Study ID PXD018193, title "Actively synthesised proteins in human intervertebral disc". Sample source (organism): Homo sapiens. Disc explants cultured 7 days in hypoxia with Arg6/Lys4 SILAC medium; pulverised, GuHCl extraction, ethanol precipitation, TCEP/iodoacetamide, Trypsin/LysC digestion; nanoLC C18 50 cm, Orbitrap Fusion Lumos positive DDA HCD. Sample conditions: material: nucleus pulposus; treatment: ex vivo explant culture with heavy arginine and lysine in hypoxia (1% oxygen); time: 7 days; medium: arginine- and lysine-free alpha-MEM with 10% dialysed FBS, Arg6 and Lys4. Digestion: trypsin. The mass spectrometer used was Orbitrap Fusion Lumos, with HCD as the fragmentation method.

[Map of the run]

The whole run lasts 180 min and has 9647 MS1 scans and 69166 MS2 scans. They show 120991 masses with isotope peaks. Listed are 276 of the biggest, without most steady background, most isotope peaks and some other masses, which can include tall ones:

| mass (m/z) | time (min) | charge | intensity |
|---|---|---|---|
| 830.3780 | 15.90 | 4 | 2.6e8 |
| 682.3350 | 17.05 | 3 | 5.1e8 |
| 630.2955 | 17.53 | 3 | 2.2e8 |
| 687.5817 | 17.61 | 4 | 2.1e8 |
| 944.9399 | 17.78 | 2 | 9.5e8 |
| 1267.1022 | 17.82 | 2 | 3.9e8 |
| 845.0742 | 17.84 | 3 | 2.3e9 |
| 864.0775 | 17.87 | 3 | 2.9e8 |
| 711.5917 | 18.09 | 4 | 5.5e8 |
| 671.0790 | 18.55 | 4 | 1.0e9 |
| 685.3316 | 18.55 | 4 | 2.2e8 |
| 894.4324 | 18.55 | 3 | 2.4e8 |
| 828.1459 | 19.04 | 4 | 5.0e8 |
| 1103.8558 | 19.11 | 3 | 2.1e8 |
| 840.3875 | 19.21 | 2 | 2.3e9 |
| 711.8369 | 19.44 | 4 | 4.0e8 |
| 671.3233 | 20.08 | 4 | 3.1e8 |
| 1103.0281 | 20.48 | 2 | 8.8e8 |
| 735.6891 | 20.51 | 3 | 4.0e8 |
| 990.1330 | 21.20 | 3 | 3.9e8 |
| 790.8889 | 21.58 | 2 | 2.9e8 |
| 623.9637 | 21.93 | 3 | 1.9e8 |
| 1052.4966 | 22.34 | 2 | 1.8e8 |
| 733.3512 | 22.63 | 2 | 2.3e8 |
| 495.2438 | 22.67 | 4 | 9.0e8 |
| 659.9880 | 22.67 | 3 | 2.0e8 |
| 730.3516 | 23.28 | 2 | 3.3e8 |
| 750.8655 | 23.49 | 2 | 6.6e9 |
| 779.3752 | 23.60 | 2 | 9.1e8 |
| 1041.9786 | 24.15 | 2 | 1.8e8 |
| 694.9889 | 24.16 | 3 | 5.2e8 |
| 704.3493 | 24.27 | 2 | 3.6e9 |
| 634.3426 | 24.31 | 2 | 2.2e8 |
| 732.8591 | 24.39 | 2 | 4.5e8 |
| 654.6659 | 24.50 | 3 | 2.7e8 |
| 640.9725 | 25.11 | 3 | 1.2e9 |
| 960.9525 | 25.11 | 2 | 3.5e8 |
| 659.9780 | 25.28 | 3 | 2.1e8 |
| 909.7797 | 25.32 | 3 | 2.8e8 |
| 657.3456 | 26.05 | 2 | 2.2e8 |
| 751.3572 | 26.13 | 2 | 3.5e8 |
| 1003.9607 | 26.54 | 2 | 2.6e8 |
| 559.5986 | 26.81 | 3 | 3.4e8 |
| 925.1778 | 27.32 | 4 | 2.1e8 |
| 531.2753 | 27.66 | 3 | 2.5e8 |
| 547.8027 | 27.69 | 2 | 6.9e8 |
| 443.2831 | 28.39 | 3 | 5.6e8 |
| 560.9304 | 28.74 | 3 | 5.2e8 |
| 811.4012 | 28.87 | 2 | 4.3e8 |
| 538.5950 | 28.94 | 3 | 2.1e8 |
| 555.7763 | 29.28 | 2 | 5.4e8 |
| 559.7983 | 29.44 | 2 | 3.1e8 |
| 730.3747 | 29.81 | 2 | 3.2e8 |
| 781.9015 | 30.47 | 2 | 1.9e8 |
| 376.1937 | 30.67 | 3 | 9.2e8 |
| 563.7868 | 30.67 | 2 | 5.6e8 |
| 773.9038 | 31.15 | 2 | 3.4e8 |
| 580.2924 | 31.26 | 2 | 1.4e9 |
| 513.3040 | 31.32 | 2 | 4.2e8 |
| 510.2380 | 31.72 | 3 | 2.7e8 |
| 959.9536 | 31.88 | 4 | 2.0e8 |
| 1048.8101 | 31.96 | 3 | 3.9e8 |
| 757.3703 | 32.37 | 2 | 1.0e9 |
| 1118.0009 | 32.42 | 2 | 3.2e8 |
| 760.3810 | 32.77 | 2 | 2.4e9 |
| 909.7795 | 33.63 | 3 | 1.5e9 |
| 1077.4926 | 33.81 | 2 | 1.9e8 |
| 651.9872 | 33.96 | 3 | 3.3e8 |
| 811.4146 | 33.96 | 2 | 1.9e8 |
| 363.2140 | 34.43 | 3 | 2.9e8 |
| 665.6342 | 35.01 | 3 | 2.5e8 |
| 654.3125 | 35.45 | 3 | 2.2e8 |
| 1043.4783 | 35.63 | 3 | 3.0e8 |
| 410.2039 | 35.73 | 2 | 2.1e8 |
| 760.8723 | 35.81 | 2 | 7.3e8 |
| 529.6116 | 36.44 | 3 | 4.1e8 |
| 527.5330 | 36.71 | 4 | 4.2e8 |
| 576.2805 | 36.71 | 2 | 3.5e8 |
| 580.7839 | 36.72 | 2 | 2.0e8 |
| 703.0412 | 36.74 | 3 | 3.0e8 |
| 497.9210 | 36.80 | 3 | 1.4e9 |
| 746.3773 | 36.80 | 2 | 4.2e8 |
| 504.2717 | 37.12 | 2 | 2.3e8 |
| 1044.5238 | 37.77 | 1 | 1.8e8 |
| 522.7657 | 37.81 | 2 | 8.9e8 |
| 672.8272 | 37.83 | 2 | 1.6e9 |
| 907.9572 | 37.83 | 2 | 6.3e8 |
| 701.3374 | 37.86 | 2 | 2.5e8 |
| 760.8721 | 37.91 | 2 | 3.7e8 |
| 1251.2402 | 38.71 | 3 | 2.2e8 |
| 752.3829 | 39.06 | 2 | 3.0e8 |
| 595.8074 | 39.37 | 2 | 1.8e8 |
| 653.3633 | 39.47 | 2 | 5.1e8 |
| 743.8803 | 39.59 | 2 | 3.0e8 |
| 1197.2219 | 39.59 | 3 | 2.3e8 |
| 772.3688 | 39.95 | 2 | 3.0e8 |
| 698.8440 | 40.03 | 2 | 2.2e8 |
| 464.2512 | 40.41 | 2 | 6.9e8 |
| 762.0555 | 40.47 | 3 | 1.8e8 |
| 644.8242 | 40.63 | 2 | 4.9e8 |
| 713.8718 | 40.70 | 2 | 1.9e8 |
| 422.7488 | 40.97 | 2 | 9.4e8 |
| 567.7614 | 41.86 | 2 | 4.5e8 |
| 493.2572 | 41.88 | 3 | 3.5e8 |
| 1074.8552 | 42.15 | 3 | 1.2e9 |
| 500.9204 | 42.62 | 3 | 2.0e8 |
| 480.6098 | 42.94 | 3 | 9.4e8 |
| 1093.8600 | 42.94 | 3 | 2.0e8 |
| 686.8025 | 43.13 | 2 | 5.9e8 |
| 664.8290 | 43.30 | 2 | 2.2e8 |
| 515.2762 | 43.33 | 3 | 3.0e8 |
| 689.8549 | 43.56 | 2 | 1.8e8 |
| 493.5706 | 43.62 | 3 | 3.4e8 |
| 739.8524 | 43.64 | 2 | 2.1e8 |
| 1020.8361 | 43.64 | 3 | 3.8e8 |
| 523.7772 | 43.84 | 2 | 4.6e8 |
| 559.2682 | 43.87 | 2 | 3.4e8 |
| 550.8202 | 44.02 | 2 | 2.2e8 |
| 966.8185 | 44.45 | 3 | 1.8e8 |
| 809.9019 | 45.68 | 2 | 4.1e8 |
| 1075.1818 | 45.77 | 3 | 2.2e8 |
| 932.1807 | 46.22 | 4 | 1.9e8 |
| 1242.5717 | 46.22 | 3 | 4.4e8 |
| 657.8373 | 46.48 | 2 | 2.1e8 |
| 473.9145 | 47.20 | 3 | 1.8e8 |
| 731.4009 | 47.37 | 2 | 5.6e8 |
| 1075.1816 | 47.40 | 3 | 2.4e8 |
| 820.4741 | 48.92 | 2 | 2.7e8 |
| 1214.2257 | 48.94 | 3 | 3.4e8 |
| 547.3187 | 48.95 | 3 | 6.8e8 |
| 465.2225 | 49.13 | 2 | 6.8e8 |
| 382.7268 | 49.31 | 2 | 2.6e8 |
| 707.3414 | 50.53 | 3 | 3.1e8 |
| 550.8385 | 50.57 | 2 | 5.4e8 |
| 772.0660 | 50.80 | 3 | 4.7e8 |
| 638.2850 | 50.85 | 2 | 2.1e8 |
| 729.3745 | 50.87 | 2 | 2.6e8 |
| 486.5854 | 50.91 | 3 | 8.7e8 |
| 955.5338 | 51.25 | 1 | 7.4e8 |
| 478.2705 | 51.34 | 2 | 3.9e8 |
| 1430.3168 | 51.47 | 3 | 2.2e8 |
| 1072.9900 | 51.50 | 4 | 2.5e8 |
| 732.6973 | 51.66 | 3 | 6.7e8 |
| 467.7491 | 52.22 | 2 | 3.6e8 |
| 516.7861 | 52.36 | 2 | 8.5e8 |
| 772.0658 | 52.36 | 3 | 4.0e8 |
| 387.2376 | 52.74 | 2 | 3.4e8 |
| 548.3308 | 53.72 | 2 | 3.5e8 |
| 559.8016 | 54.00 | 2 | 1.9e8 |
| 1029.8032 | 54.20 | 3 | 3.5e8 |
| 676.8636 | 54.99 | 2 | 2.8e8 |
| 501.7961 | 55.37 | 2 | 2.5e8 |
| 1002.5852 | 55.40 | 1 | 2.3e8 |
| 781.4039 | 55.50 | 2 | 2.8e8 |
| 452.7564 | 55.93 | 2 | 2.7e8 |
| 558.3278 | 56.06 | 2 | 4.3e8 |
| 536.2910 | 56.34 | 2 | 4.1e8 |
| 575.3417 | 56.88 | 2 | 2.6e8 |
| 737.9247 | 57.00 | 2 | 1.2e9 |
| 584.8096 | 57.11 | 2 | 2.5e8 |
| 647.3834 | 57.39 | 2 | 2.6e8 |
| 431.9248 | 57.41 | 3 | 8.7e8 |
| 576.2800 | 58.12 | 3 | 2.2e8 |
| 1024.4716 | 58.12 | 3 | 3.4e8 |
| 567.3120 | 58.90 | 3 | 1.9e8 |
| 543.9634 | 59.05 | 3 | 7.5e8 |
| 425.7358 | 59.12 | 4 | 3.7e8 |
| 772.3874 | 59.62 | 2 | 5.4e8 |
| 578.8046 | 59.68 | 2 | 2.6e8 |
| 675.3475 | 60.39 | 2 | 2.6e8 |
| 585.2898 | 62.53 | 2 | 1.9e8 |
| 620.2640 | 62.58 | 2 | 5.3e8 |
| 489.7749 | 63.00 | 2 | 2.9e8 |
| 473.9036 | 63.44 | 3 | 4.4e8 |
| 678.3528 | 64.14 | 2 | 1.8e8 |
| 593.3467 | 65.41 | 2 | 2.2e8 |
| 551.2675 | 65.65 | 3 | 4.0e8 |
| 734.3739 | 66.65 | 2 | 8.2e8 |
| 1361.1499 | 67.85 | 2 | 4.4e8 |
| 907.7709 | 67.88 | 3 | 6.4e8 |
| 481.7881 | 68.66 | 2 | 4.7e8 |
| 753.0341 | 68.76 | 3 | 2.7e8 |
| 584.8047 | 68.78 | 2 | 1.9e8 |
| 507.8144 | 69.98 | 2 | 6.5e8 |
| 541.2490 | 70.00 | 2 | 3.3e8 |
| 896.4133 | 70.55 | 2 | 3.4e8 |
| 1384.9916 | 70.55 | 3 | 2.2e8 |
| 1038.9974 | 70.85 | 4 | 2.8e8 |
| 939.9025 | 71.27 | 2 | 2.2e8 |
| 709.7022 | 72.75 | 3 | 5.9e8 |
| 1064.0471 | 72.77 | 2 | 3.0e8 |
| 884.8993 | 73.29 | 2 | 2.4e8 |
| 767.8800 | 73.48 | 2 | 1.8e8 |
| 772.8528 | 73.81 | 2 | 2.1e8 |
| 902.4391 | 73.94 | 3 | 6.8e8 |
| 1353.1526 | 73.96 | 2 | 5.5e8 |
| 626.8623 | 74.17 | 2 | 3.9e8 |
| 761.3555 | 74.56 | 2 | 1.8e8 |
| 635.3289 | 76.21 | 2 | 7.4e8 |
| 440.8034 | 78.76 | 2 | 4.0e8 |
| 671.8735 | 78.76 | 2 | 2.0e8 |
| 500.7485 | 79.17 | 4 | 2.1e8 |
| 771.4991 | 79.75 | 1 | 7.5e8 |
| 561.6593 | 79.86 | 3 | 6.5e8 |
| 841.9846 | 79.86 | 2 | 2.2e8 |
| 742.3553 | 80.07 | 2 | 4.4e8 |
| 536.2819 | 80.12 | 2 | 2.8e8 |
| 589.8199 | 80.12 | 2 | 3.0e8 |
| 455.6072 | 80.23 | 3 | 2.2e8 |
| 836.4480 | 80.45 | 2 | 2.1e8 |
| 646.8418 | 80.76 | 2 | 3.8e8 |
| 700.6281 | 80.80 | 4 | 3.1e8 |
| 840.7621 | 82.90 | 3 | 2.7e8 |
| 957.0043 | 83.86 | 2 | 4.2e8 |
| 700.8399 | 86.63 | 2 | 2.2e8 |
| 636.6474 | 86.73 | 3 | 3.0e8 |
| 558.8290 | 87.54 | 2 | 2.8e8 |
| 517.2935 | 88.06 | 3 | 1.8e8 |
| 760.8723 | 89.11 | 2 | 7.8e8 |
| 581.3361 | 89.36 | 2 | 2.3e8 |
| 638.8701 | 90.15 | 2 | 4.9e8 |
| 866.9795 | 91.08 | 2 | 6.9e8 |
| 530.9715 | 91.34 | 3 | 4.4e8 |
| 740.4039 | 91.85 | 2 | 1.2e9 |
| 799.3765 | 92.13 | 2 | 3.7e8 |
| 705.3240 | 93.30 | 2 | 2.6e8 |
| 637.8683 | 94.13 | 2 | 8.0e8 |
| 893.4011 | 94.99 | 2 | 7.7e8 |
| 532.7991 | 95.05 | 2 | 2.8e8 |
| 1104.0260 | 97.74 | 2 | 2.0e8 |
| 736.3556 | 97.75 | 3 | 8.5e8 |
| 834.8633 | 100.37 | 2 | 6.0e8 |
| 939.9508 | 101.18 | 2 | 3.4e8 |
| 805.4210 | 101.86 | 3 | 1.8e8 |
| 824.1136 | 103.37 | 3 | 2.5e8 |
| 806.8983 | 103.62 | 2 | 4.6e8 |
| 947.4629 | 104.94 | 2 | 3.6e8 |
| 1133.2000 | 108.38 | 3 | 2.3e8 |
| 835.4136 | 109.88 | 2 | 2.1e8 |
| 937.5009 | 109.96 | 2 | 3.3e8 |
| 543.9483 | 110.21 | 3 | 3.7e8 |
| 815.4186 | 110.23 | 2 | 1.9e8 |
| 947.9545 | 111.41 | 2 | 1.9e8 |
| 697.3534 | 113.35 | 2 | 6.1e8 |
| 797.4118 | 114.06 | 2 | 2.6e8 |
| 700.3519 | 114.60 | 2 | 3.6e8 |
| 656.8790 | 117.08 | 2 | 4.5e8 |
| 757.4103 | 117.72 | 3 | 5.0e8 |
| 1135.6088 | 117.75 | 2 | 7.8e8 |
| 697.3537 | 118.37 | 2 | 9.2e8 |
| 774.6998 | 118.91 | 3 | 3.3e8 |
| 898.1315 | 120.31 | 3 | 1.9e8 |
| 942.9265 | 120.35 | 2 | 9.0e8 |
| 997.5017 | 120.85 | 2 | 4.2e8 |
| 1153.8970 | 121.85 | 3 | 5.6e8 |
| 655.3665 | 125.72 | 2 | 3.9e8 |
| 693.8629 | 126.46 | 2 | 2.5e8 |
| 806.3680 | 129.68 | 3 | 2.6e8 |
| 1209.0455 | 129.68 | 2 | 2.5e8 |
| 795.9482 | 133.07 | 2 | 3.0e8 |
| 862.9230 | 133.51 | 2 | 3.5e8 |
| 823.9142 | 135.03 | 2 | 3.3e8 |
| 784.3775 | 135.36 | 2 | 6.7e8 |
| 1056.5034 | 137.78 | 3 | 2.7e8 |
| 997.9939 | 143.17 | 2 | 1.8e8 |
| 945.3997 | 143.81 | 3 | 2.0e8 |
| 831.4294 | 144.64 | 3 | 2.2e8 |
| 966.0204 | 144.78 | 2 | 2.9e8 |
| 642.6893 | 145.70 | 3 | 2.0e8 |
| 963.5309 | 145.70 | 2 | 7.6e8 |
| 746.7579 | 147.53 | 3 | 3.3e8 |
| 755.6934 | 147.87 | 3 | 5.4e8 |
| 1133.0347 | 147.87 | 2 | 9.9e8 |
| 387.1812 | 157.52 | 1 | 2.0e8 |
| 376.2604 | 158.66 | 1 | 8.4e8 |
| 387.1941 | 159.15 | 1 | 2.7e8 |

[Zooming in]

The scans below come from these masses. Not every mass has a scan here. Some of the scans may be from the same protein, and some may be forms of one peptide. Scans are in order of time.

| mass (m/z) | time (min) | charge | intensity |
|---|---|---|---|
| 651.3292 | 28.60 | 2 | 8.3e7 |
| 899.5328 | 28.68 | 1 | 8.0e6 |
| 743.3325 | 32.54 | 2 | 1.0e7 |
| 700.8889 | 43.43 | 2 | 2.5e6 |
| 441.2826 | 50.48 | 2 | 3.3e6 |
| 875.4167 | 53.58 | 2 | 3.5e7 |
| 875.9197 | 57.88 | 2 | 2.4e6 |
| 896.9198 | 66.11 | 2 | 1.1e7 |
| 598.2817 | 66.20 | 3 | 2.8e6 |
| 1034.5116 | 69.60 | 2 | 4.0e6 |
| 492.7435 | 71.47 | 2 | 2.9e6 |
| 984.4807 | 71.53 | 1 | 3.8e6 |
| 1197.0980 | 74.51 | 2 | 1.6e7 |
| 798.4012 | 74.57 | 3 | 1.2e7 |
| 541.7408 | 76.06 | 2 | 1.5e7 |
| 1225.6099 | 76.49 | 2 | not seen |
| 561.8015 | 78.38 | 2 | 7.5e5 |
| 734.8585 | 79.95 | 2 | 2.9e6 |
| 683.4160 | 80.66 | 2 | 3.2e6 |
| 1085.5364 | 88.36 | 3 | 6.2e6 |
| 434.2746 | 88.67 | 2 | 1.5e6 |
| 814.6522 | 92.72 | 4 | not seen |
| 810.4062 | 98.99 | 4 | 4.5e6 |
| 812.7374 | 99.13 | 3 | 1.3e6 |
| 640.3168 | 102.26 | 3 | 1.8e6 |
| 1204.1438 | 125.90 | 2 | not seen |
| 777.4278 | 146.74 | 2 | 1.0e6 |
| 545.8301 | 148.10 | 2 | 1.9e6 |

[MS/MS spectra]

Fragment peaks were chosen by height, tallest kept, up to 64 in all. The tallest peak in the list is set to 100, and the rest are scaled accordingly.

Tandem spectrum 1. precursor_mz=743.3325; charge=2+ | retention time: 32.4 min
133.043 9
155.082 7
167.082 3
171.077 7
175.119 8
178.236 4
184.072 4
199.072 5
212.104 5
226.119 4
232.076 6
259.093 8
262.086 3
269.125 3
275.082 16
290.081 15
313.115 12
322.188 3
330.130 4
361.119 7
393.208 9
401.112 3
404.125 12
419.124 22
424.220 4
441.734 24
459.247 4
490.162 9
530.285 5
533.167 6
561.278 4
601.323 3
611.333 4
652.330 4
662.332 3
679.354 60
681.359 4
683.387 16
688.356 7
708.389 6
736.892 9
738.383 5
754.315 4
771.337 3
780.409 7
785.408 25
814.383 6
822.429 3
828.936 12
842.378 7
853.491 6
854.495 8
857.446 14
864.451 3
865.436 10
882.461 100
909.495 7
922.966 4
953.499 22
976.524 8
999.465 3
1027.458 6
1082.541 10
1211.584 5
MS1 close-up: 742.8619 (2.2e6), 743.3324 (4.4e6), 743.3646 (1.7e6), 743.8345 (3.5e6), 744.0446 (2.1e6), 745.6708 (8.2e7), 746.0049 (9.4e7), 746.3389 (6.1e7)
Identified fragments: C(cam) immonium (133.04), y1 (175.12), internal EE (259.09), internal C[Carbamidomethyl]E-CO (262.09), b2 (275.08), internal C[Carbamidomethyl]E (290.08), y2 (322.19), internal EEA (330.13), y7^2 (393.21), internal C[Carbamidomethyl]EE-H2O (401.11), b3 (404.13), internal C[Carbamidomethyl]EE (419.12), internal PPSAA (424.22), y8^2 (441.73), y3 (459.25), internal C[Carbamidomethyl]EEA (490.16), y4 (530.29), b4 (533.17), internal PPSAAH (561.28), y5 (601.32), y6 (688.36), y7 (785.41), y8-H2O (864.45), y8-NH3 (865.44), y8 (882.46), y9 (953.50), y10 (1082.54), y11 (1211.58)
Peptide: [Carbamyl]-AC[Carbamidomethyl]EEAPPSAAHFR, probability 0.90

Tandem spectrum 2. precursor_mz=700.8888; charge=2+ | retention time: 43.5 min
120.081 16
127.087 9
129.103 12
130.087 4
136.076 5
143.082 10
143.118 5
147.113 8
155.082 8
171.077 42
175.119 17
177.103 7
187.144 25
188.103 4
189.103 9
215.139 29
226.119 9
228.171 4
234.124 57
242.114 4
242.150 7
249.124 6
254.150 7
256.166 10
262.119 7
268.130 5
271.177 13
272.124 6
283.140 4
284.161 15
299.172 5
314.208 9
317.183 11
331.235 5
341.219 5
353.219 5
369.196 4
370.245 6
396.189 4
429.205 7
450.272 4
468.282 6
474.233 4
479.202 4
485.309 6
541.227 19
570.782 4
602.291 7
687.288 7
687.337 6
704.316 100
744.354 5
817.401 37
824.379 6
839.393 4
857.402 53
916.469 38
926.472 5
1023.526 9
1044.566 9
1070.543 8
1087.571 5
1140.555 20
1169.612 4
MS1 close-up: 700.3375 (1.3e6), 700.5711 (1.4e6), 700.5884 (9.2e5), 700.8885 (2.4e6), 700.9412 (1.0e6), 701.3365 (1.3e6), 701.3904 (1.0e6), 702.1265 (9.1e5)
Identified fragments: y1 (175.12), a2 (187.14), b2 (215.14), internal PQG (283.14), b3 (314.21), internal VK[Carbamyl]V (370.25), b4-NH3 (468.28), y4 (479.20), b4 (485.31), y6-NH3 (687.29), y6 (704.32), y7 (817.40), y8 (916.47), y9-NH3 (1070.54), y9 (1087.57), y10-NH3 (1169.61)
Peptide: TLVK[Carbamyl]VIPQGSC[Carbamidomethyl]R, probability 0.90

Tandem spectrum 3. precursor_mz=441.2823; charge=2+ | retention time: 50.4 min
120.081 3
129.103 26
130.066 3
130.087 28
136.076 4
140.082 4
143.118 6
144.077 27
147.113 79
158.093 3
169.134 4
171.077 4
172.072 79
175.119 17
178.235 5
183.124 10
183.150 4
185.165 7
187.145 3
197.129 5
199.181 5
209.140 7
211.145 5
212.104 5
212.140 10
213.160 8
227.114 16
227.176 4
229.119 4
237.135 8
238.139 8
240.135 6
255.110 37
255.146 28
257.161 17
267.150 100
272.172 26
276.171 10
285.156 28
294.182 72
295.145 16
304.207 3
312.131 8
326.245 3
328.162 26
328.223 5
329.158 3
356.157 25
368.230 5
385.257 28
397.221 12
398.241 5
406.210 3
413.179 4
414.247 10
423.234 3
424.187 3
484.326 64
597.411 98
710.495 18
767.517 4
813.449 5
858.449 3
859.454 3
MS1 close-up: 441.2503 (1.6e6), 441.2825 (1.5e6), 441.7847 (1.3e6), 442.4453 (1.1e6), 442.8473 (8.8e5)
Identified fragments: a2 (144.08), y1-NH3 (158.09), b2 (172.07), y1 (175.12), internal IP-CO (183.15), internal LV-CO (185.17), internal IL-CO (199.18), internal IP (211.15), internal LV (213.16), internal IL (227.18), y2-NH3 (255.15), a3 (257.16), y2 (272.17), b3 (285.16), internal ILV (326.25), y3-NH3 (368.23), y3 (385.26), b4 (398.24), y4 (484.33), y5 (597.41), y6 (710.50), y7 (767.52)
Peptide: [Carbamidomethyl]-GGILVIPR, probability 0.90

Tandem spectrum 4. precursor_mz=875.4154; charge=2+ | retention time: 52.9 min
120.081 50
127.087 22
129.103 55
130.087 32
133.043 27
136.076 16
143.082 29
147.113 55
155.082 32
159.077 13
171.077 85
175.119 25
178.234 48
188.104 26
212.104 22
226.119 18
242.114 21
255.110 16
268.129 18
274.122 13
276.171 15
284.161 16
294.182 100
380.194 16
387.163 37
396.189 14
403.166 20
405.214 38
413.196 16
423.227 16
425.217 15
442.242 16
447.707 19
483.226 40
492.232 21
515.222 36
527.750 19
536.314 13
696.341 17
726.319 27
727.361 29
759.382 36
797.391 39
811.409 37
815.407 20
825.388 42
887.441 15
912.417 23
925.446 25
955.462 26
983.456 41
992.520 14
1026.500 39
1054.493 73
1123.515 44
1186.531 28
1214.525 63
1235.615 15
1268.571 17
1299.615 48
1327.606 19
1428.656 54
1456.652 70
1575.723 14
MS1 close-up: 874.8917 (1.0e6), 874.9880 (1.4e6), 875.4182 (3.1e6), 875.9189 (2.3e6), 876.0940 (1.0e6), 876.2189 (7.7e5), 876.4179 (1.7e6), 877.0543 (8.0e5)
Identified fragments: F immonium (120.08), y1-H2O (129.10), y1-NH3 (130.09), C(cam) immonium (133.04), internal AA (143.08), y1 (147.11), internal SA (159.08), internal PN (212.10), internal QP (226.12), b2-NH3 (255.11), internal C[Carbamidomethyl]L (274.12), y2-H2O (276.17), y2 (294.18), b3 (387.16), internal C[Carbamidomethyl]LE (403.17), y3-H2O (405.21), b7^2 (413.20), y3 (423.23), b8-H2O^2 (447.71), b9-H2O^2 (483.23), b9^2 (492.23), b4 (515.22), b10^2 (527.75), y4 (536.31), y5 (696.34), b6 (726.32), a7 (797.39), b7 (825.39), b8 (912.42), y8 (925.45), a9 (955.46), b9 (983.46), a10 (1026.50), b10 (1054.49), a11 (1186.53), b11 (1214.53), y11 (1235.62), a12 (1299.62), b12 (1327.61), a13 (1428.66), b13 (1456.65)
Peptide: DRDQPNVSAAC[Carbamidomethyl]LEFK, probability 0.99

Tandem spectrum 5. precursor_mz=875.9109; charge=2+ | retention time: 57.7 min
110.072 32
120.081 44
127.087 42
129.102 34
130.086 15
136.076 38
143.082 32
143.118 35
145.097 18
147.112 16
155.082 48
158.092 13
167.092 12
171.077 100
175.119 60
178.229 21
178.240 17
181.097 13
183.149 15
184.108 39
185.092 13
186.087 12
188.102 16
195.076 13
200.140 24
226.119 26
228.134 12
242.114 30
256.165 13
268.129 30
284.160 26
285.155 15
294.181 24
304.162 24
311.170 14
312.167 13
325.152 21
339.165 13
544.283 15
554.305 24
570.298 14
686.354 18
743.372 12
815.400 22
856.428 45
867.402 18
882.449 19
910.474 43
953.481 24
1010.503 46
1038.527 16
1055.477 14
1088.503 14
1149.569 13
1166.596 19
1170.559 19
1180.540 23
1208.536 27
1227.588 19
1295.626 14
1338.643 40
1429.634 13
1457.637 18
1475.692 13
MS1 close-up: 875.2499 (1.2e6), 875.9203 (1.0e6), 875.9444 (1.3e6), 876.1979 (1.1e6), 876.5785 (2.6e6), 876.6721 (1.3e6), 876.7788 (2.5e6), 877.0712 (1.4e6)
Identified fragments: -
Peptide: no confident match

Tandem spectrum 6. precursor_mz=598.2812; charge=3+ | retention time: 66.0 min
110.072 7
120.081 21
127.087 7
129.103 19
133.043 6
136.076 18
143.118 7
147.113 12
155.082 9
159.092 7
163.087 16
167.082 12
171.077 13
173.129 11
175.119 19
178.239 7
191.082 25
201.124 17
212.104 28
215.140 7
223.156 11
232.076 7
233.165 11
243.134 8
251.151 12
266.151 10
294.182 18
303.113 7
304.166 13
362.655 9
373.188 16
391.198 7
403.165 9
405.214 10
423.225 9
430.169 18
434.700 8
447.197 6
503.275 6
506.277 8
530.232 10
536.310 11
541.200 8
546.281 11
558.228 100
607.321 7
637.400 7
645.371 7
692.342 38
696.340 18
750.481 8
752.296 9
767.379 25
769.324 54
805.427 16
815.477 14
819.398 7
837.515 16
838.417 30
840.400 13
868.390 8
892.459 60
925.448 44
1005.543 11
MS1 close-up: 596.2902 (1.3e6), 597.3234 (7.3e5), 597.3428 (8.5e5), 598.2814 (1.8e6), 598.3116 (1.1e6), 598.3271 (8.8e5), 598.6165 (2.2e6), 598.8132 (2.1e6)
Relative to scan 4, this peptide measures about 43.01 Da heavier. The peaks in common include scan 4's y1, y2, y3, y4, y5 and y8. Moved by the same mass, divided by the ion's charge: scan 4's b3 to 430.17, b4 to 558.23, b6 to 769.32, b7 to 868.39, b7^2 to 434.70.
Identified fragments: F immonium (120.08), y1-H2O (129.10), C(cam) immonium (133.04), y1 (147.11), internal PN (212.10), internal LE-CO (215.14), internal AC[Carbamidomethyl] (232.08), internal LE (243.13), y2 (294.18), internal AAC[Carbamidomethyl] (303.11), internal C[Carbamidomethyl]LE (403.17), y3-H2O (405.21), y3 (423.23), b3 (430.17), b7^2 (434.70), a4 (530.23), y4 (536.31), b4-NH3 (541.20), b4 (558.23), y5 (696.34), b6-NH3 (752.30), y6 (767.38), b6 (769.32), y7 (838.42), a7 (840.40), b7 (868.39), y8 (925.45)
Peptide: [Carbamyl]-DRDQPNVSAAC[Carbamidomethyl]LEFK, probability 0.85

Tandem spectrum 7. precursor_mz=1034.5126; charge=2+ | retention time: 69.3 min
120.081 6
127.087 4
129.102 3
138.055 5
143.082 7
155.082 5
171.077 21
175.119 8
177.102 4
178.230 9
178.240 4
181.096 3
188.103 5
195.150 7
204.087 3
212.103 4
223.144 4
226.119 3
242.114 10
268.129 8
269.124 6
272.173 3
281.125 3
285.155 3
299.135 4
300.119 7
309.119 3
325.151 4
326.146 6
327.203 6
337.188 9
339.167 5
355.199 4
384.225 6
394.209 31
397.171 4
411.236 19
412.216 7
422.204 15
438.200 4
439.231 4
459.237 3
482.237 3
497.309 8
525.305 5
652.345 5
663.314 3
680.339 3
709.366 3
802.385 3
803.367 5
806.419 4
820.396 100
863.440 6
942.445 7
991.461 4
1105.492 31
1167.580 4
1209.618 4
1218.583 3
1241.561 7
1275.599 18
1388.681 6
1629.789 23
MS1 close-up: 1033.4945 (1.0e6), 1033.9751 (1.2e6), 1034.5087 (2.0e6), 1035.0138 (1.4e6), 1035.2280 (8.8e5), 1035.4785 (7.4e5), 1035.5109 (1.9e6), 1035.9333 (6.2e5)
Identified fragments: a2 (127.09), internal P[Oxidation]G-CO (143.08), b2 (155.08), internal P[Oxidation]G (171.08), y1 (175.12), internal PN (212.10), internal GPA (226.12), internal P[Oxidation]GA (242.11), internal P[Oxidation]GP (268.13), b3 (269.12), internal NGL (285.16), b4-NH3 (309.12), b4 (326.15), internal P[Oxidation]GPA (339.17), internal LP[Oxidation]GA (355.20), a5 (411.24), internal P[Oxidation]GAIG (412.22), b5-NH3 (422.20), b5 (439.23), y4 (482.24), internal P[Oxidation]GAIGL (525.31), a8 (652.35), b8-NH3 (663.31), b8 (680.34), y8-H2O (802.39), y8-NH3 (803.37), y8 (820.40), y11 (1105.49), y12 (1218.58), y13 (1275.60), y14 (1388.68), y17 (1629.79)
Peptide: GPNGLP[Oxidation]GAIGLP[Oxidation]GDP[Oxidation]GPASYGR, probability 0.65

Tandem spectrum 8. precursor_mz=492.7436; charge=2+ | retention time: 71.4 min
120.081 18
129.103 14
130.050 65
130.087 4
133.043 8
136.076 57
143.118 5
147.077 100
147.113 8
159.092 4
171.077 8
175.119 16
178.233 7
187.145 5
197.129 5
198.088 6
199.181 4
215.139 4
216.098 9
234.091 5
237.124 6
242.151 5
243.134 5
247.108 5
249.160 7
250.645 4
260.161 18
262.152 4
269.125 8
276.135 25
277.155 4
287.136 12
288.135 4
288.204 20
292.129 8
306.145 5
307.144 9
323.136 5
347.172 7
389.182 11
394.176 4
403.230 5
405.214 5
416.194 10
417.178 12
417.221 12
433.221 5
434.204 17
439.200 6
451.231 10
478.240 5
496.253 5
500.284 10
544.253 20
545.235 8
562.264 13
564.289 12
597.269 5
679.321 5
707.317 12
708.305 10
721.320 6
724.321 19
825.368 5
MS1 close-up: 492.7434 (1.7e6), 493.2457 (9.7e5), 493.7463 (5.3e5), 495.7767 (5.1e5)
Identified fragments: F immonium (120.08), y1-NH3 (130.05), Y immonium (136.08), y1 (147.08), b2-H2O (198.09), b2 (216.10), y2-H2O (242.15), y2-NH3 (243.13), internal YL-CO (249.16), y2 (260.16), b3-H2O (269.13), internal FQ (276.14), internal YL (277.16), b3 (287.14), internal SAF-H2O (288.14), internal QY (292.13), internal SAF (306.15), internal AFQ (347.17), y3-H2O (405.21), b4-H2O (416.19), b4-NH3 (417.18), b4 (434.20), internal FQY (439.20), b5-H2O (544.25), b5-NH3 (545.24), b5 (562.26), b6-H2O (707.32), b6-NH3 (708.31)
Peptide: QSAFQYLQ, probability 0.99

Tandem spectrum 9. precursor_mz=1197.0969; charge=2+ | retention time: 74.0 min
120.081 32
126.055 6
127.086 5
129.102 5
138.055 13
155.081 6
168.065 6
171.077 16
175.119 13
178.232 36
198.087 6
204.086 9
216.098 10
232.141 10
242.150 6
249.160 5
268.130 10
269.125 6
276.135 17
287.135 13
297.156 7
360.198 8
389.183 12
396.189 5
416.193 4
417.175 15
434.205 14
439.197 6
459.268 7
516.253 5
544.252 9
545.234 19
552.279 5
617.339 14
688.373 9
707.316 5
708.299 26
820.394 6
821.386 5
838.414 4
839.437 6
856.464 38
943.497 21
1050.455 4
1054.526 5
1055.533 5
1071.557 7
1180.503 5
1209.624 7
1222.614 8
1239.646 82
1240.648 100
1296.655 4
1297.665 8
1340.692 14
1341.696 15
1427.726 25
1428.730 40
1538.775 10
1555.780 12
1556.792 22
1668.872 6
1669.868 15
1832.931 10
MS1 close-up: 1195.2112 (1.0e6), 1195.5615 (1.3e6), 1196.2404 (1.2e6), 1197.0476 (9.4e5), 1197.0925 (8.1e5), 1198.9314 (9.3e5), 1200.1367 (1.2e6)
Relative to scan 8, this peptide measures about 1408.71 Da heavier. Recurring here: scan 8's b2, b3 and b4. Shifted by that mass: that scan's y1 to 1555.78 (y16 here), y2 to 1668.87 (y17 here).
Identified fragments: F immonium (120.08), y1 (175.12), b2-H2O (198.09), b2 (216.10), y2 (232.14), internal LQ (242.15), b3-H2O (269.13), internal FQ (276.14), b3 (287.14), internal PAQ (297.16), y3 (360.20), b4-H2O (416.19), b4-NH3 (417.18), b4 (434.21), internal FQY (439.20), y4 (459.27), b5-H2O (544.25), b5-NH3 (545.23), internal FQYL (552.28), y6 (617.34), y7 (688.37), b6-H2O (707.32), b6-NH3 (708.30), b7-H2O (820.39), b7-NH3 (821.39), b7 (838.41), y9-NH3 (839.44), y9 (856.46), y10 (943.50), y11-NH3 (1054.53), y11-NH3 isotope (1055.53), y11 (1071.56), y13-NH3 (1222.61), y13 (1239.65), y13 isotope (1240.65), y14 (1340.69), y14 isotope (1341.70), y15 (1427.73), y15 isotope (1428.73), y16 (1555.78), y16 isotope (1556.79), y17 (1668.87)
Peptide: QSAFQYLQSTPAQSPAAGTVQGR, probability 0.99

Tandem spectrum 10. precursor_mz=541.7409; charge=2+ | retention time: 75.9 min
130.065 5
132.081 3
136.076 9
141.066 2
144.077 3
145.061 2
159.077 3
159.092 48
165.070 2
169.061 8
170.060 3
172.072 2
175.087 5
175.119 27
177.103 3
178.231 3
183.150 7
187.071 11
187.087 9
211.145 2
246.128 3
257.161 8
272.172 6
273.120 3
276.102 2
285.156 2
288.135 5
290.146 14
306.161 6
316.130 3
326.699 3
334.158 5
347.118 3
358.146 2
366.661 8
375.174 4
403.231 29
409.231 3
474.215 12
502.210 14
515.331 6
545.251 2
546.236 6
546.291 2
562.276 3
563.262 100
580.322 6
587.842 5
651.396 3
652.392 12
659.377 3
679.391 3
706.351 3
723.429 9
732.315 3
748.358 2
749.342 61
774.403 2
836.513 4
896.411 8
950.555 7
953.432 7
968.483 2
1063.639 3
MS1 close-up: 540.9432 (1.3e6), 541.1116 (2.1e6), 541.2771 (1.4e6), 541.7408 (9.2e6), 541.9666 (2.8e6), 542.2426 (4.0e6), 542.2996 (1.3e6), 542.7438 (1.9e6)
Identified fragments: a2 (159.08), W immonium (159.09), b2-H2O (169.06), y1 (175.12), b2 (187.07), internal FW-CO (306.16), b3-H2O (316.13), internal FW (334.16), internal WC[Carbamidomethyl] (347.12), y5-NH3^2 (366.66), y5^2 (375.17), y3 (403.23), b4-H2O (502.21), y4-H2O (545.25), y4-NH3 (546.24), y4 (563.26), y5-NH3 (732.32), y5 (749.34), y6 (896.41)
Peptide: ADFWC[Carbamidomethyl]DIR, probability 0.70 / ADFWC[Carbamidomethyl]IDR, probability 0.25

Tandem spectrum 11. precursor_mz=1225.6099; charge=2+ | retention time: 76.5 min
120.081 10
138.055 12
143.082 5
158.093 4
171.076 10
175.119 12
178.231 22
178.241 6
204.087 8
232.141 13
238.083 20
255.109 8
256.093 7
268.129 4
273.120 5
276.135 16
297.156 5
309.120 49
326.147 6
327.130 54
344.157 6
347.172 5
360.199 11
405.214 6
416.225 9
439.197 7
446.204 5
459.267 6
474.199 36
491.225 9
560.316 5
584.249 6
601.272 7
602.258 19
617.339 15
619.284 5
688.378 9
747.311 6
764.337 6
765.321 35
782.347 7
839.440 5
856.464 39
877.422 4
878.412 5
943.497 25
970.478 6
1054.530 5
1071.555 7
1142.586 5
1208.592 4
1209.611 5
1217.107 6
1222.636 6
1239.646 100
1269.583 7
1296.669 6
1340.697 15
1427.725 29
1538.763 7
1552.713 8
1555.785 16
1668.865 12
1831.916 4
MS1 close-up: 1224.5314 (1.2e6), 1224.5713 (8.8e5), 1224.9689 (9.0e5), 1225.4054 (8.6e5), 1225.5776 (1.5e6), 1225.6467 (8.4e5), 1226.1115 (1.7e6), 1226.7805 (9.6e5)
Identified fragments: -
Peptide: unidentified

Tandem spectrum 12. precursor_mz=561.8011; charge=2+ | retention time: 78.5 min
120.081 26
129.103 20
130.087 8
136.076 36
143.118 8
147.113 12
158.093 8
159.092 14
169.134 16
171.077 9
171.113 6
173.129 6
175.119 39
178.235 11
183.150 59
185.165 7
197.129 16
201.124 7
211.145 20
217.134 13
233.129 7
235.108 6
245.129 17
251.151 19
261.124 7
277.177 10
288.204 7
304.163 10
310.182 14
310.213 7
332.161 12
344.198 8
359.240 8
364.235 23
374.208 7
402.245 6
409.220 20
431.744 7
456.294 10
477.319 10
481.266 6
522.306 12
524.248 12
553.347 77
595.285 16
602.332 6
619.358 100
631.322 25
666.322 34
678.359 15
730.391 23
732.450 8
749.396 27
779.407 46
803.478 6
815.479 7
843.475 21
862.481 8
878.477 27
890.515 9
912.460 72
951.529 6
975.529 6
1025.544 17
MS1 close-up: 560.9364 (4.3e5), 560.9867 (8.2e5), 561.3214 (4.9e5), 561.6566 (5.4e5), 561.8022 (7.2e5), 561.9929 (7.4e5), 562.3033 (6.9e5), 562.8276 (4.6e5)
Identified fragments: F immonium (120.08), Y immonium (136.08), y1-NH3 (158.09), y1 (175.12), a2 (183.15), b2 (211.15), y2 (288.20), b3 (374.21), y3 (402.25), y5 (678.36), y6 (749.40), y7 (912.46), y8 (1025.54)
Peptide: PIYAFENLR, probability 0.99

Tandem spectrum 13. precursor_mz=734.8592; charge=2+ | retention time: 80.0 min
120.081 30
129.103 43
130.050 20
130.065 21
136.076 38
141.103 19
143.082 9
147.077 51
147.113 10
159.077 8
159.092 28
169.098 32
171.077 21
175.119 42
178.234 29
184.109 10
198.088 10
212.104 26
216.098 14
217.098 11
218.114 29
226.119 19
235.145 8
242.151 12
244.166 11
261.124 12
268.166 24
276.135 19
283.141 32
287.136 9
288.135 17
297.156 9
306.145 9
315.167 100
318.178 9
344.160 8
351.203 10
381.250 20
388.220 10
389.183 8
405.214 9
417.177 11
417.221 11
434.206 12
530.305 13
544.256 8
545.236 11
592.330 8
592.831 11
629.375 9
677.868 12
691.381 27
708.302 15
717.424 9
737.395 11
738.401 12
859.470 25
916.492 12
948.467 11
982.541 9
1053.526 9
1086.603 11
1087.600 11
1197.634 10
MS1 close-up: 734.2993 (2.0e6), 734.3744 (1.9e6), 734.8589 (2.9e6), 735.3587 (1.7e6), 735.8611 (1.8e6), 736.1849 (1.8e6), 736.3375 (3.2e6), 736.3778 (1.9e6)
Compared with scan 8, this peptide measures about 484.23 Da heavier. The peaks in common include scan 8's b2, b3, b4 and y1.
Identified fragments: F immonium (120.08), y1-NH3 (130.05), Y immonium (136.08), y1 (147.08), b2-H2O (198.09), b2 (216.10), y2 (218.11), b3 (287.14), internal SAF-H2O (288.14), y3-H2O (297.16), internal SAF (306.15), y3 (315.17), internal QYL (405.21), b4-NH3 (417.18), b4 (434.21), b5-H2O (544.26), b5-NH3 (545.24), b6-NH3 (708.30), b8-H2O (948.47)
Peptide: QSAFQYLQSTPAQ, probability 0.99

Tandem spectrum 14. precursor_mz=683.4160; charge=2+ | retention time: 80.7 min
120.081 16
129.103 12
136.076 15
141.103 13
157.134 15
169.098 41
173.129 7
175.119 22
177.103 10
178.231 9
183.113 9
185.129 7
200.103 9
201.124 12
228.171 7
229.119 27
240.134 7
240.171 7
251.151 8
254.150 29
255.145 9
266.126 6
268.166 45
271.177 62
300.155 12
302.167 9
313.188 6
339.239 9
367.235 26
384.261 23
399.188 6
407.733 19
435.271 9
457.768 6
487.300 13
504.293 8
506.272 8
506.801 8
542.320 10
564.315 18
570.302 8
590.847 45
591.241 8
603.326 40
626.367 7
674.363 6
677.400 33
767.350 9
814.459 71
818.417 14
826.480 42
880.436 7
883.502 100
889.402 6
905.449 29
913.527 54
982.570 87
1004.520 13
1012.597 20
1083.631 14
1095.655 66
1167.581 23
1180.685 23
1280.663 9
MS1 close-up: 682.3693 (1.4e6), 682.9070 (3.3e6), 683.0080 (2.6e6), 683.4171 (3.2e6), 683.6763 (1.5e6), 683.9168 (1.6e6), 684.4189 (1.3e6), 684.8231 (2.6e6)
Identified fragments: y1 (175.12), b2-NH3 (254.15), internal GPL (268.17), b2 (271.18), internal VNV (313.19), b3-NH3 (367.24), b3 (384.26), y4 (487.30), y7 (826.48), y8 (883.50), y9 (982.57), y10 (1095.66)
Peptide: VK[Carbamyl]IVGPLEVNVR, probability 0.55 / [Carbamyl]-VKIVGPLEVNVR, probability 0.30

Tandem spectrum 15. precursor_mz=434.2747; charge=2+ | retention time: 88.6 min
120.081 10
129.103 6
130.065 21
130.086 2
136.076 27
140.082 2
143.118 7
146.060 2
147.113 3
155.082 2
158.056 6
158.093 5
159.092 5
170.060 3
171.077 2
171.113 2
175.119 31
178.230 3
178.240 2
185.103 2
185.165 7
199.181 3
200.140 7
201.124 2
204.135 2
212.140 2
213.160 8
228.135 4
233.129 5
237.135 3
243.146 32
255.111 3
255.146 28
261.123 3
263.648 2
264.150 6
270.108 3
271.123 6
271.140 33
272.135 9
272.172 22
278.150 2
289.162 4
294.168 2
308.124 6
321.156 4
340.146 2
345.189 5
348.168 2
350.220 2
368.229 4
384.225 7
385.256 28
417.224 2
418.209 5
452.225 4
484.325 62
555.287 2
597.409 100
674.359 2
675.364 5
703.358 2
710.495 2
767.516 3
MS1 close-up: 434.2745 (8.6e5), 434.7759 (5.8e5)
Relative to scan 3, this peptide measures about 14.02 Da lighter. The peaks in common include that scan's y1, y2, y3, y4, y5, y6 and y7. Moved by the same mass: that scan's b2 to 158.06, b3 to 271.14, b4 to 384.23.
Identified fragments: internal GI-CO (143.12), b2 (158.06), y1-NH3 (158.09), internal GI (171.11), y1 (175.12), internal LV-CO (185.17), internal LV (213.16), a3 (243.15), y2-NH3 (255.15), b3 (271.14), y2 (272.17), y3-NH3 (368.23), b4 (384.23), y3 (385.26), y4 (484.33), y5 (597.41), y6 (710.50), y7 (767.52)
Peptide: [Carbamyl]-GGILVIPR, probability 0.90

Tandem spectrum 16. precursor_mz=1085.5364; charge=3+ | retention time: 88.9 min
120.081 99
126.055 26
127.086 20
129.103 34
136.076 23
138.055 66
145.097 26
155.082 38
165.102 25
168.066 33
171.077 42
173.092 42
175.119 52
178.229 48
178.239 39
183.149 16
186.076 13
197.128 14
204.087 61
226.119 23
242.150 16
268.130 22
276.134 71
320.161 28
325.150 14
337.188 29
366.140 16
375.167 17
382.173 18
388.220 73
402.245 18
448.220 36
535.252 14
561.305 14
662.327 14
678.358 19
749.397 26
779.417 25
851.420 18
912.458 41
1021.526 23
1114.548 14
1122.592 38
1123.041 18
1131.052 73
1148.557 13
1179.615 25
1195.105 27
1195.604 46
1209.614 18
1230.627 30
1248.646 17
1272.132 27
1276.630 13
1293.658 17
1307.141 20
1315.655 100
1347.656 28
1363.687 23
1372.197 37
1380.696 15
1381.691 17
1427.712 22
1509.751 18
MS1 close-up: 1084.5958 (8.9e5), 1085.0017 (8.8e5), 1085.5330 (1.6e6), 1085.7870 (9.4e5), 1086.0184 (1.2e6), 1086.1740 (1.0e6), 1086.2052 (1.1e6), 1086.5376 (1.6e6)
Compared with scan 12, the neutral mass is about 2132.00 Da heavier. The peaks in common include scan 12's y1, y3, y5, y6 and y7.
Identified fragments: F immonium (120.08), Y immonium (136.08), a2 (145.10), b2-H2O (155.08), b2 (173.09), y1 (175.12), b3 (320.16), y3 (402.25), b4 (448.22), b5 (561.31), y5 (678.36), y6 (749.40), y7 (912.46), y9 (1122.59), y20^2 (1131.05), y10 (1179.62), y21^2 (1195.11), y21^2 isotope (1195.60), y22^2 (1230.63), y11-NH3 (1276.63), y11 (1293.66), y24-CH4SO^2 (1315.66), y24^2 (1347.66), y12 (1380.70), y12 isotope (1381.69), y13 (1509.75)
Peptide: TAFQISM[Oxidation]AKPRPNSAEESNGPIYAFENLR, probability 0.99

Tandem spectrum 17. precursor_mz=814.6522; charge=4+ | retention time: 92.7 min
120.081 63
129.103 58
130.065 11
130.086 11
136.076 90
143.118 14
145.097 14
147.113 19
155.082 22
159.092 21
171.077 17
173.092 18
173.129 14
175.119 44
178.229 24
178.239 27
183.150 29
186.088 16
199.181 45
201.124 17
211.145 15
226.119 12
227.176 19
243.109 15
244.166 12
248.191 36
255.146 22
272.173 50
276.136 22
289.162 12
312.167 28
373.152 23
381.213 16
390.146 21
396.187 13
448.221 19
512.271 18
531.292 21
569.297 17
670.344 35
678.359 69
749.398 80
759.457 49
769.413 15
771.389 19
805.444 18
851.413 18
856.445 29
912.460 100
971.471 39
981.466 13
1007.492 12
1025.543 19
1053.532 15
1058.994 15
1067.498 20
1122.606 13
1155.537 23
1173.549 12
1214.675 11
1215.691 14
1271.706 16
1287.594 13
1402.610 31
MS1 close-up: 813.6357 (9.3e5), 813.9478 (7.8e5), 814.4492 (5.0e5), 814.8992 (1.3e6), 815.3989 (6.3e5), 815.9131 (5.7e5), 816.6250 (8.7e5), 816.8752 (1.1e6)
Identified fragments: F immonium (120.08), Y immonium (136.08), a2 (145.10), b2-H2O (155.08), b2 (173.09), y1 (175.12), b4 (448.22), y4 (531.29), y5 (678.36), y6 (749.40), y7 (912.46), b18^2 (981.47), y8 (1025.54), b20-NH3^2 (1058.99), b20^2 (1067.50), y9 (1122.61)
Peptide: TAFQISM[Oxidation]AKPRPNSAEESN[Deamidated]GPIYAFENLR, probability 0.40 / TAFQISMAKP[Oxidation]RPNSAEESN[Deamidated]GPIYAFENLR, probability 0.20 / TAFQISMAKPRP[Oxidation]NSAEESN[Deamidated]GPIYAFENLR, probability 0.20

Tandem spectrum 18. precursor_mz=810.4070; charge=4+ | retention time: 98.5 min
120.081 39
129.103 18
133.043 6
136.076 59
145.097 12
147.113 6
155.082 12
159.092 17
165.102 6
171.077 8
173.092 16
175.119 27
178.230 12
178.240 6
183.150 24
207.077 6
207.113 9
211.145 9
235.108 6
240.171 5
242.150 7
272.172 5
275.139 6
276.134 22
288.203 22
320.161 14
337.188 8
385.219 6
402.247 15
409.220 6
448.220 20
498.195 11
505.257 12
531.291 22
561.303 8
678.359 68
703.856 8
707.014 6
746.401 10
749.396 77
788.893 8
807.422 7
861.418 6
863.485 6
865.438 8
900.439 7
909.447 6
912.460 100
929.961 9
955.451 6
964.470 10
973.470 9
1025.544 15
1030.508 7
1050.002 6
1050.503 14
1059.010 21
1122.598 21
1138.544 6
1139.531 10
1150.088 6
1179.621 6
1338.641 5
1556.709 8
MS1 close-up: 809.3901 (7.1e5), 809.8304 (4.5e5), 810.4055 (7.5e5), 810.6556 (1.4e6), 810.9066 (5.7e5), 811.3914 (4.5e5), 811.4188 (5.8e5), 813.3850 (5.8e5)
Relative to scan 16, this peptide measures about 15.99 Da lighter. The peaks in common include that scan's b5, y1, y3, y5, y6, y7, y9 and y10.
Identified fragments: F immonium (120.08), Y immonium (136.08), a2 (145.10), b2-H2O (155.08), b2 (173.09), y1 (175.12), internal PI-CO (183.15), internal YA-CO (207.11), internal PI (211.15), internal YA (235.11), internal QI (242.15), internal FQ (276.13), y2 (288.20), b3 (320.16), y3-NH3 (385.22), y3 (402.25), b4 (448.22), y4 (531.29), b5 (561.30), y5 (678.36), y6 (749.40), b16^2 (865.44), y7 (912.46), b17^2 (929.96), b18-H2O^2 (964.47), b18^2 (973.47), y8 (1025.54), b19^2 (1030.51), b20-H2O^2 (1050.00), b20-NH3^2 (1050.50), b20^2 (1059.01), y9 (1122.60), y10 (1179.62)
Peptide: TAFQISMAKPRPNSAEESNGPIYAFENLR, probability 0.99

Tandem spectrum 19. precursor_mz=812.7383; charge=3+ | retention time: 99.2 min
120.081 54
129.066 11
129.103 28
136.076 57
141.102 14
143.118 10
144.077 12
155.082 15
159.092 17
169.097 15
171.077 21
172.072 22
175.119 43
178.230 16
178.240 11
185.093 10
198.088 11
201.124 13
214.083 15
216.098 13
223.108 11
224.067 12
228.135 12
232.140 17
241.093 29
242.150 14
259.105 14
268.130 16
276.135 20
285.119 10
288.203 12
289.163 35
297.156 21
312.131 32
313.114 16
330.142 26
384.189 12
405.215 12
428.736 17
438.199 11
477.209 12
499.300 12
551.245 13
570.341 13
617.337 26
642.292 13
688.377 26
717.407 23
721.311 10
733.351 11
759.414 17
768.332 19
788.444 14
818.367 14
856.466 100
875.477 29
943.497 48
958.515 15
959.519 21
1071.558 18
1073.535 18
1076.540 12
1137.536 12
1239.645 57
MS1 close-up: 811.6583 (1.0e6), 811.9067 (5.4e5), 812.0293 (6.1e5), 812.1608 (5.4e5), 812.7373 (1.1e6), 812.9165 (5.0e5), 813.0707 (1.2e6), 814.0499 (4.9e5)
Relative to scan 9, the neutral mass is about 43.01 Da heavier. Shared peaks include that scan's y1, y2, y6, y7, y9, y10, y11 and y13. Shifted by that mass: that scan's b2 to 259.11, b3 to 330.14, b4 to 477.21.
Identified fragments: F immonium (120.08), internal AG (129.07), Y immonium (136.08), internal PA-CO (141.10), a1 (144.08), internal PA (169.10), b1 (172.07), y1 (175.12), internal SP (185.09), internal QS-H2O (198.09), internal TV (201.12), internal QS (216.10), internal VQ (228.14), y2 (232.14), b2-H2O (241.09), internal LQ (242.15), b2 (259.11), internal FQ (276.14), internal PAQ (297.16), b3-H2O (312.13), b3-NH3 (313.11), b3 (330.14), internal PAQS (384.19), internal QYL (405.22), y9^2 (428.74), b4 (477.21), y6 (617.34), y7 (688.38), y8 (759.41), b6 (768.33), y9 (856.47), y10 (943.50), y11 (1071.56), y13 (1239.65)
Peptide: [Carbamyl]-QSAFQYLQSTPAQSPAAGTVQGR, probability 0.90

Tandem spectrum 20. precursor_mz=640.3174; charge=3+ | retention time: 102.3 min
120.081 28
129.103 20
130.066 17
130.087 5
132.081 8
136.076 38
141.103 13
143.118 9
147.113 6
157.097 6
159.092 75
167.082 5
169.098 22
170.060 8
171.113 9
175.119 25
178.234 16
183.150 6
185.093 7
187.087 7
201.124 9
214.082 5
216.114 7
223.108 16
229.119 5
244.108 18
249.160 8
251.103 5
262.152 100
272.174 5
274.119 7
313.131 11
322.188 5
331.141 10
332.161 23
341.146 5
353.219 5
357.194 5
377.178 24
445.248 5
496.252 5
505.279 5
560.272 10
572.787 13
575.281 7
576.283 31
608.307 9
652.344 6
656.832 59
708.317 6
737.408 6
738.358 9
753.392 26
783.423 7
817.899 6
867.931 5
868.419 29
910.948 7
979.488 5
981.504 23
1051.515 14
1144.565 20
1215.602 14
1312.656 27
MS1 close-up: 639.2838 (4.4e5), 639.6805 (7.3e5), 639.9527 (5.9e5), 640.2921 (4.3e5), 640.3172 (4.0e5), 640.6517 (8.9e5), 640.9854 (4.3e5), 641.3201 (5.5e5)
Identified fragments: F immonium (120.08), Y immonium (136.08), internal PA-CO (141.10), a2 (143.12), W immonium (159.09), internal PA (169.10), b2 (171.11), y1 (175.12), internal LD-CO (201.12), internal GW-CO (216.11), internal SY-CO (223.11), internal LD (229.12), internal GW (244.11), internal SY (251.10), y2 (262.15), internal WS (274.12), internal GWS-H2O (313.13), internal GWS (331.14), internal YPA (332.16), b3 (357.19), y3 (377.18), internal PAYL (445.25), y4 (505.28), internal PAYLD (560.27), y9^2 (572.79), y10^2 (608.31), y5 (652.34), y11^2 (656.83), y12^2 (738.36), y6 (753.39), y7 (868.42), y8 (981.50), y9 (1144.57), y10 (1215.60), y11 (1312.66)
Peptide: IGWSYPAYLDTFKDSR, probability 0.99

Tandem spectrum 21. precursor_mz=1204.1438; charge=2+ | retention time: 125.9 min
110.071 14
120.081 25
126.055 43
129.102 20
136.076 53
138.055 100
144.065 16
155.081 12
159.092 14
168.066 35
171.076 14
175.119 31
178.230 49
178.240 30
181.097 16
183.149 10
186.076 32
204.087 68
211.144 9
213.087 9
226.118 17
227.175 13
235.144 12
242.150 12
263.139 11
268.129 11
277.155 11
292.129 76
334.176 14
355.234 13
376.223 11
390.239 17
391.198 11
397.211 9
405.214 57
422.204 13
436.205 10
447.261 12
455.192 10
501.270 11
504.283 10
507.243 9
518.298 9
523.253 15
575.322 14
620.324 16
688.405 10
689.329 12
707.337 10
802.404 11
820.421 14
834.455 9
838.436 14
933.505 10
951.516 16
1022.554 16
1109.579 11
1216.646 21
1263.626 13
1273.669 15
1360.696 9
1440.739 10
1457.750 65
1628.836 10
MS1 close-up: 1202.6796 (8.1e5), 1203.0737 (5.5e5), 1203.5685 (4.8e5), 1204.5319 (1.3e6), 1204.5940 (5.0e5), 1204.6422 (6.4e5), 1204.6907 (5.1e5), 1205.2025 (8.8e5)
Identified fragments: y1-H2O (129.10), Y immonium (136.08), b2 (292.13), internal YVA (334.18), internal QLL (355.23), internal LYV (376.22), internal LLY (390.24), b3 (405.21), y4 (436.21), internal LYVA (447.26), b4-NH3 (501.27), y5 (507.24), b4 (518.30), internal PSGPPS (523.25), y6 (620.32), y8 (834.46), b8-NH3 (933.51), y12 (1216.65), y13 (1273.67), y14 (1360.70), y15-NH3 (1440.74), y15 (1457.75)
Peptide: YQLLYVAVPSGPPSTTILASSN[Deamidated]K, probability 0.95

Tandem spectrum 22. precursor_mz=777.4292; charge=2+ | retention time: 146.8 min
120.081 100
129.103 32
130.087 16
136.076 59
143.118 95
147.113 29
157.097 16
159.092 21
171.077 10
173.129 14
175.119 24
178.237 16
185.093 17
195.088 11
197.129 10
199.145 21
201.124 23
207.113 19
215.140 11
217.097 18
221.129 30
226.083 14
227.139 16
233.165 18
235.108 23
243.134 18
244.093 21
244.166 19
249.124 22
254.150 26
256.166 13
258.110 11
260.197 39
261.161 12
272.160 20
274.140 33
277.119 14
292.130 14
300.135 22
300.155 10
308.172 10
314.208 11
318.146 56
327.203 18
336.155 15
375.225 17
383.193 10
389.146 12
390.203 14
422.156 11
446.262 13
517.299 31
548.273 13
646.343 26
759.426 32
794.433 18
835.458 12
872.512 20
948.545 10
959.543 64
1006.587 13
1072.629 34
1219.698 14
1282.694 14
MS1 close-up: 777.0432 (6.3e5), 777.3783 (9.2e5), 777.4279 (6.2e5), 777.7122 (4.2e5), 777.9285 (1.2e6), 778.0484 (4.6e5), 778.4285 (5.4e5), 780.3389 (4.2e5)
Identified fragments: F immonium (120.08), y1-H2O (129.10), y1-NH3 (130.09), Y immonium (136.08), a1 (143.12), y1 (147.11), a2 (244.17), b2-H2O (254.15), y2 (260.20), b2 (272.16), internal FEL (390.20), internal YEE (422.16), b4 (548.27), y6 (794.43), y8 (1006.59), y10 (1282.69)
Peptide: [Carbamidomethyl]-ITFELVYEELLK, probability 0.40

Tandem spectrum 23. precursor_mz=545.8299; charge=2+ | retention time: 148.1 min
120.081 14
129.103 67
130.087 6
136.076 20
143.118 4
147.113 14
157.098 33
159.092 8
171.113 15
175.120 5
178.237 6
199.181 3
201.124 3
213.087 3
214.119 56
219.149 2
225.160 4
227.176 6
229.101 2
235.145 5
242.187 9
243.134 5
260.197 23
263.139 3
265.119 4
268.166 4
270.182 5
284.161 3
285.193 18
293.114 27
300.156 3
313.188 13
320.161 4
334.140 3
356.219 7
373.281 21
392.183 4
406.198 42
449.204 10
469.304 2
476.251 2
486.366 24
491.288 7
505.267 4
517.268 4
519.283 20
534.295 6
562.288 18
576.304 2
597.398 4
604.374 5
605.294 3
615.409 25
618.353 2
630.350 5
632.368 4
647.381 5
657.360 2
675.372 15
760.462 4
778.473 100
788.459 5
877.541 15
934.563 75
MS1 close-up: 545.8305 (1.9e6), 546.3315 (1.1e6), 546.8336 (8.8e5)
Identified fragments: a1 (129.10), y1-NH3 (130.09), Y immonium (136.08), y1 (147.11), b1 (157.10), internal LL-CO (199.18), b2 (214.12), internal LL (227.18), internal VY-CO (235.15), y2-H2O (242.19), internal EL (243.13), y2 (260.20), internal VY (263.14), internal YE-CO (265.12), a3 (285.19), internal YE (293.11), b3 (313.19), internal GVY (320.16), internal ELL (356.22), y3 (373.28), internal VYE (392.18), internal YEL (406.20), internal GVYE (449.20), internal ELLL (469.30), b4 (476.25), y4 (486.37), internal VYEL (505.27), internal YELL (519.28), y5-H2O (597.40), b5 (605.29), y5 (615.41), y6-H2O (760.46), y6 (778.47), y7 (877.54), y8 (934.56)
Peptide: [Carbamyl]-LGVYELLLK, probability 0.90

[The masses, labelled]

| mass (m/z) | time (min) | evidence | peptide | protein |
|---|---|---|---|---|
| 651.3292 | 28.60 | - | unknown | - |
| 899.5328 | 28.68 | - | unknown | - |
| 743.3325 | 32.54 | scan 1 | [Carbamyl]-AC[Carbamidomethyl]EEAPPSAAHFR | CILP |
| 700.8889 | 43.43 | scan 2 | TLVK[Carbamyl]VIPQGSC[Carbamidomethyl]R | CILP |
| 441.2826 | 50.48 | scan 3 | [Carbamidomethyl]-GGILVIPR | CLEC3A |
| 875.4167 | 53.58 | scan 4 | DRDQPNVSAAC[Carbamidomethyl]LEFK | CILP |
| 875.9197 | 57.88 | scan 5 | unknown | - |
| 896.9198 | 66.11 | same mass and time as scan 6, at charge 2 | [Carbamyl]-DRDQPNVSAAC[Carbamidomethyl]LEFK | CILP |
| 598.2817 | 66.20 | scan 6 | [Carbamyl]-DRDQPNVSAAC[Carbamidomethyl]LEFK | CILP |
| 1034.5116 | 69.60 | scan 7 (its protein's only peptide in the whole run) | GPNGLP[Oxidation]GAIGLP[Oxidation]GDP[Oxidation]GPASYGR (uncertain) | COL9A1, if the peptide is right (rests on one peptide) |
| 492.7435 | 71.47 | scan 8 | QSAFQYLQ | CILP |
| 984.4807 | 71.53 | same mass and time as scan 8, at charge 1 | QSAFQYLQ | CILP |
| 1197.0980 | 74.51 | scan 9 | QSAFQYLQSTPAQSPAAGTVQGR | CILP |
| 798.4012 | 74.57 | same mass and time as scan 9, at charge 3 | QSAFQYLQSTPAQSPAAGTVQGR | CILP |
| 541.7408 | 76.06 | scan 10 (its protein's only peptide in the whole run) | ADFWC[Carbamidomethyl]DIR (uncertain) | SFMBT1, if the peptide is right (rests on one peptide) |
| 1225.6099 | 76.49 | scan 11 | unknown | - |
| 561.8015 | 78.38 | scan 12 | PIYAFENLR | CILP |
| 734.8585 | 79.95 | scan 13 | QSAFQYLQSTPAQ | CILP |
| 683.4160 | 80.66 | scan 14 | VK[Carbamyl]IVGPLEVNVR (site uncertain) | CILP |
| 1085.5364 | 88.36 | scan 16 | TAFQISM[Oxidation]AKPRPNSAEESNGPIYAFENLR | CILP |
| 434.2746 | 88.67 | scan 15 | [Carbamyl]-GGILVIPR | CLEC3A |
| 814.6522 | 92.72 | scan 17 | TAFQISM[Oxidation]AKPRPNSAEESN[Deamidated]GPIYAFENLR (only a guess) | CILP, if the peptide is right |
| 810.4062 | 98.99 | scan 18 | TAFQISMAKPRPNSAEESNGPIYAFENLR | CILP |
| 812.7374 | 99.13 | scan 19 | [Carbamyl]-QSAFQYLQSTPAQSPAAGTVQGR | CILP |
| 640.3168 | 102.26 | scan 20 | IGWSYPAYLDTFKDSR | PDGFRL |
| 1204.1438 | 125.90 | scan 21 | YQLLYVAVPSGPPSTTILASSN[Deamidated]K | PDGFRL |
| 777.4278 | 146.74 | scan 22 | [Carbamidomethyl]-ITFELVYEELLK (only a guess) | ITIH4, if the peptide is right |
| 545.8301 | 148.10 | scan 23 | [Carbamyl]-LGVYELLLK | ITIH4 |

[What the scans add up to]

- Scans 1, 2, 4, 6, 8, 9, 12, 13, 14, 16, 18 and 19: 9 peptides of Cartilage intermediate layer protein 1 (CILP, O75339). These scans cover residues 872-913, 958-969, 995-1009, 1023-1034 and 1127-1149 of its 1184 residues. Scan 17 may belong here too.
- Scans 20 and 21: 2 peptides of Platelet-derived growth factor receptor-like protein (PDGFRL, Q15198). These scans cover residues 101-116 and 260-282 of its 375 residues.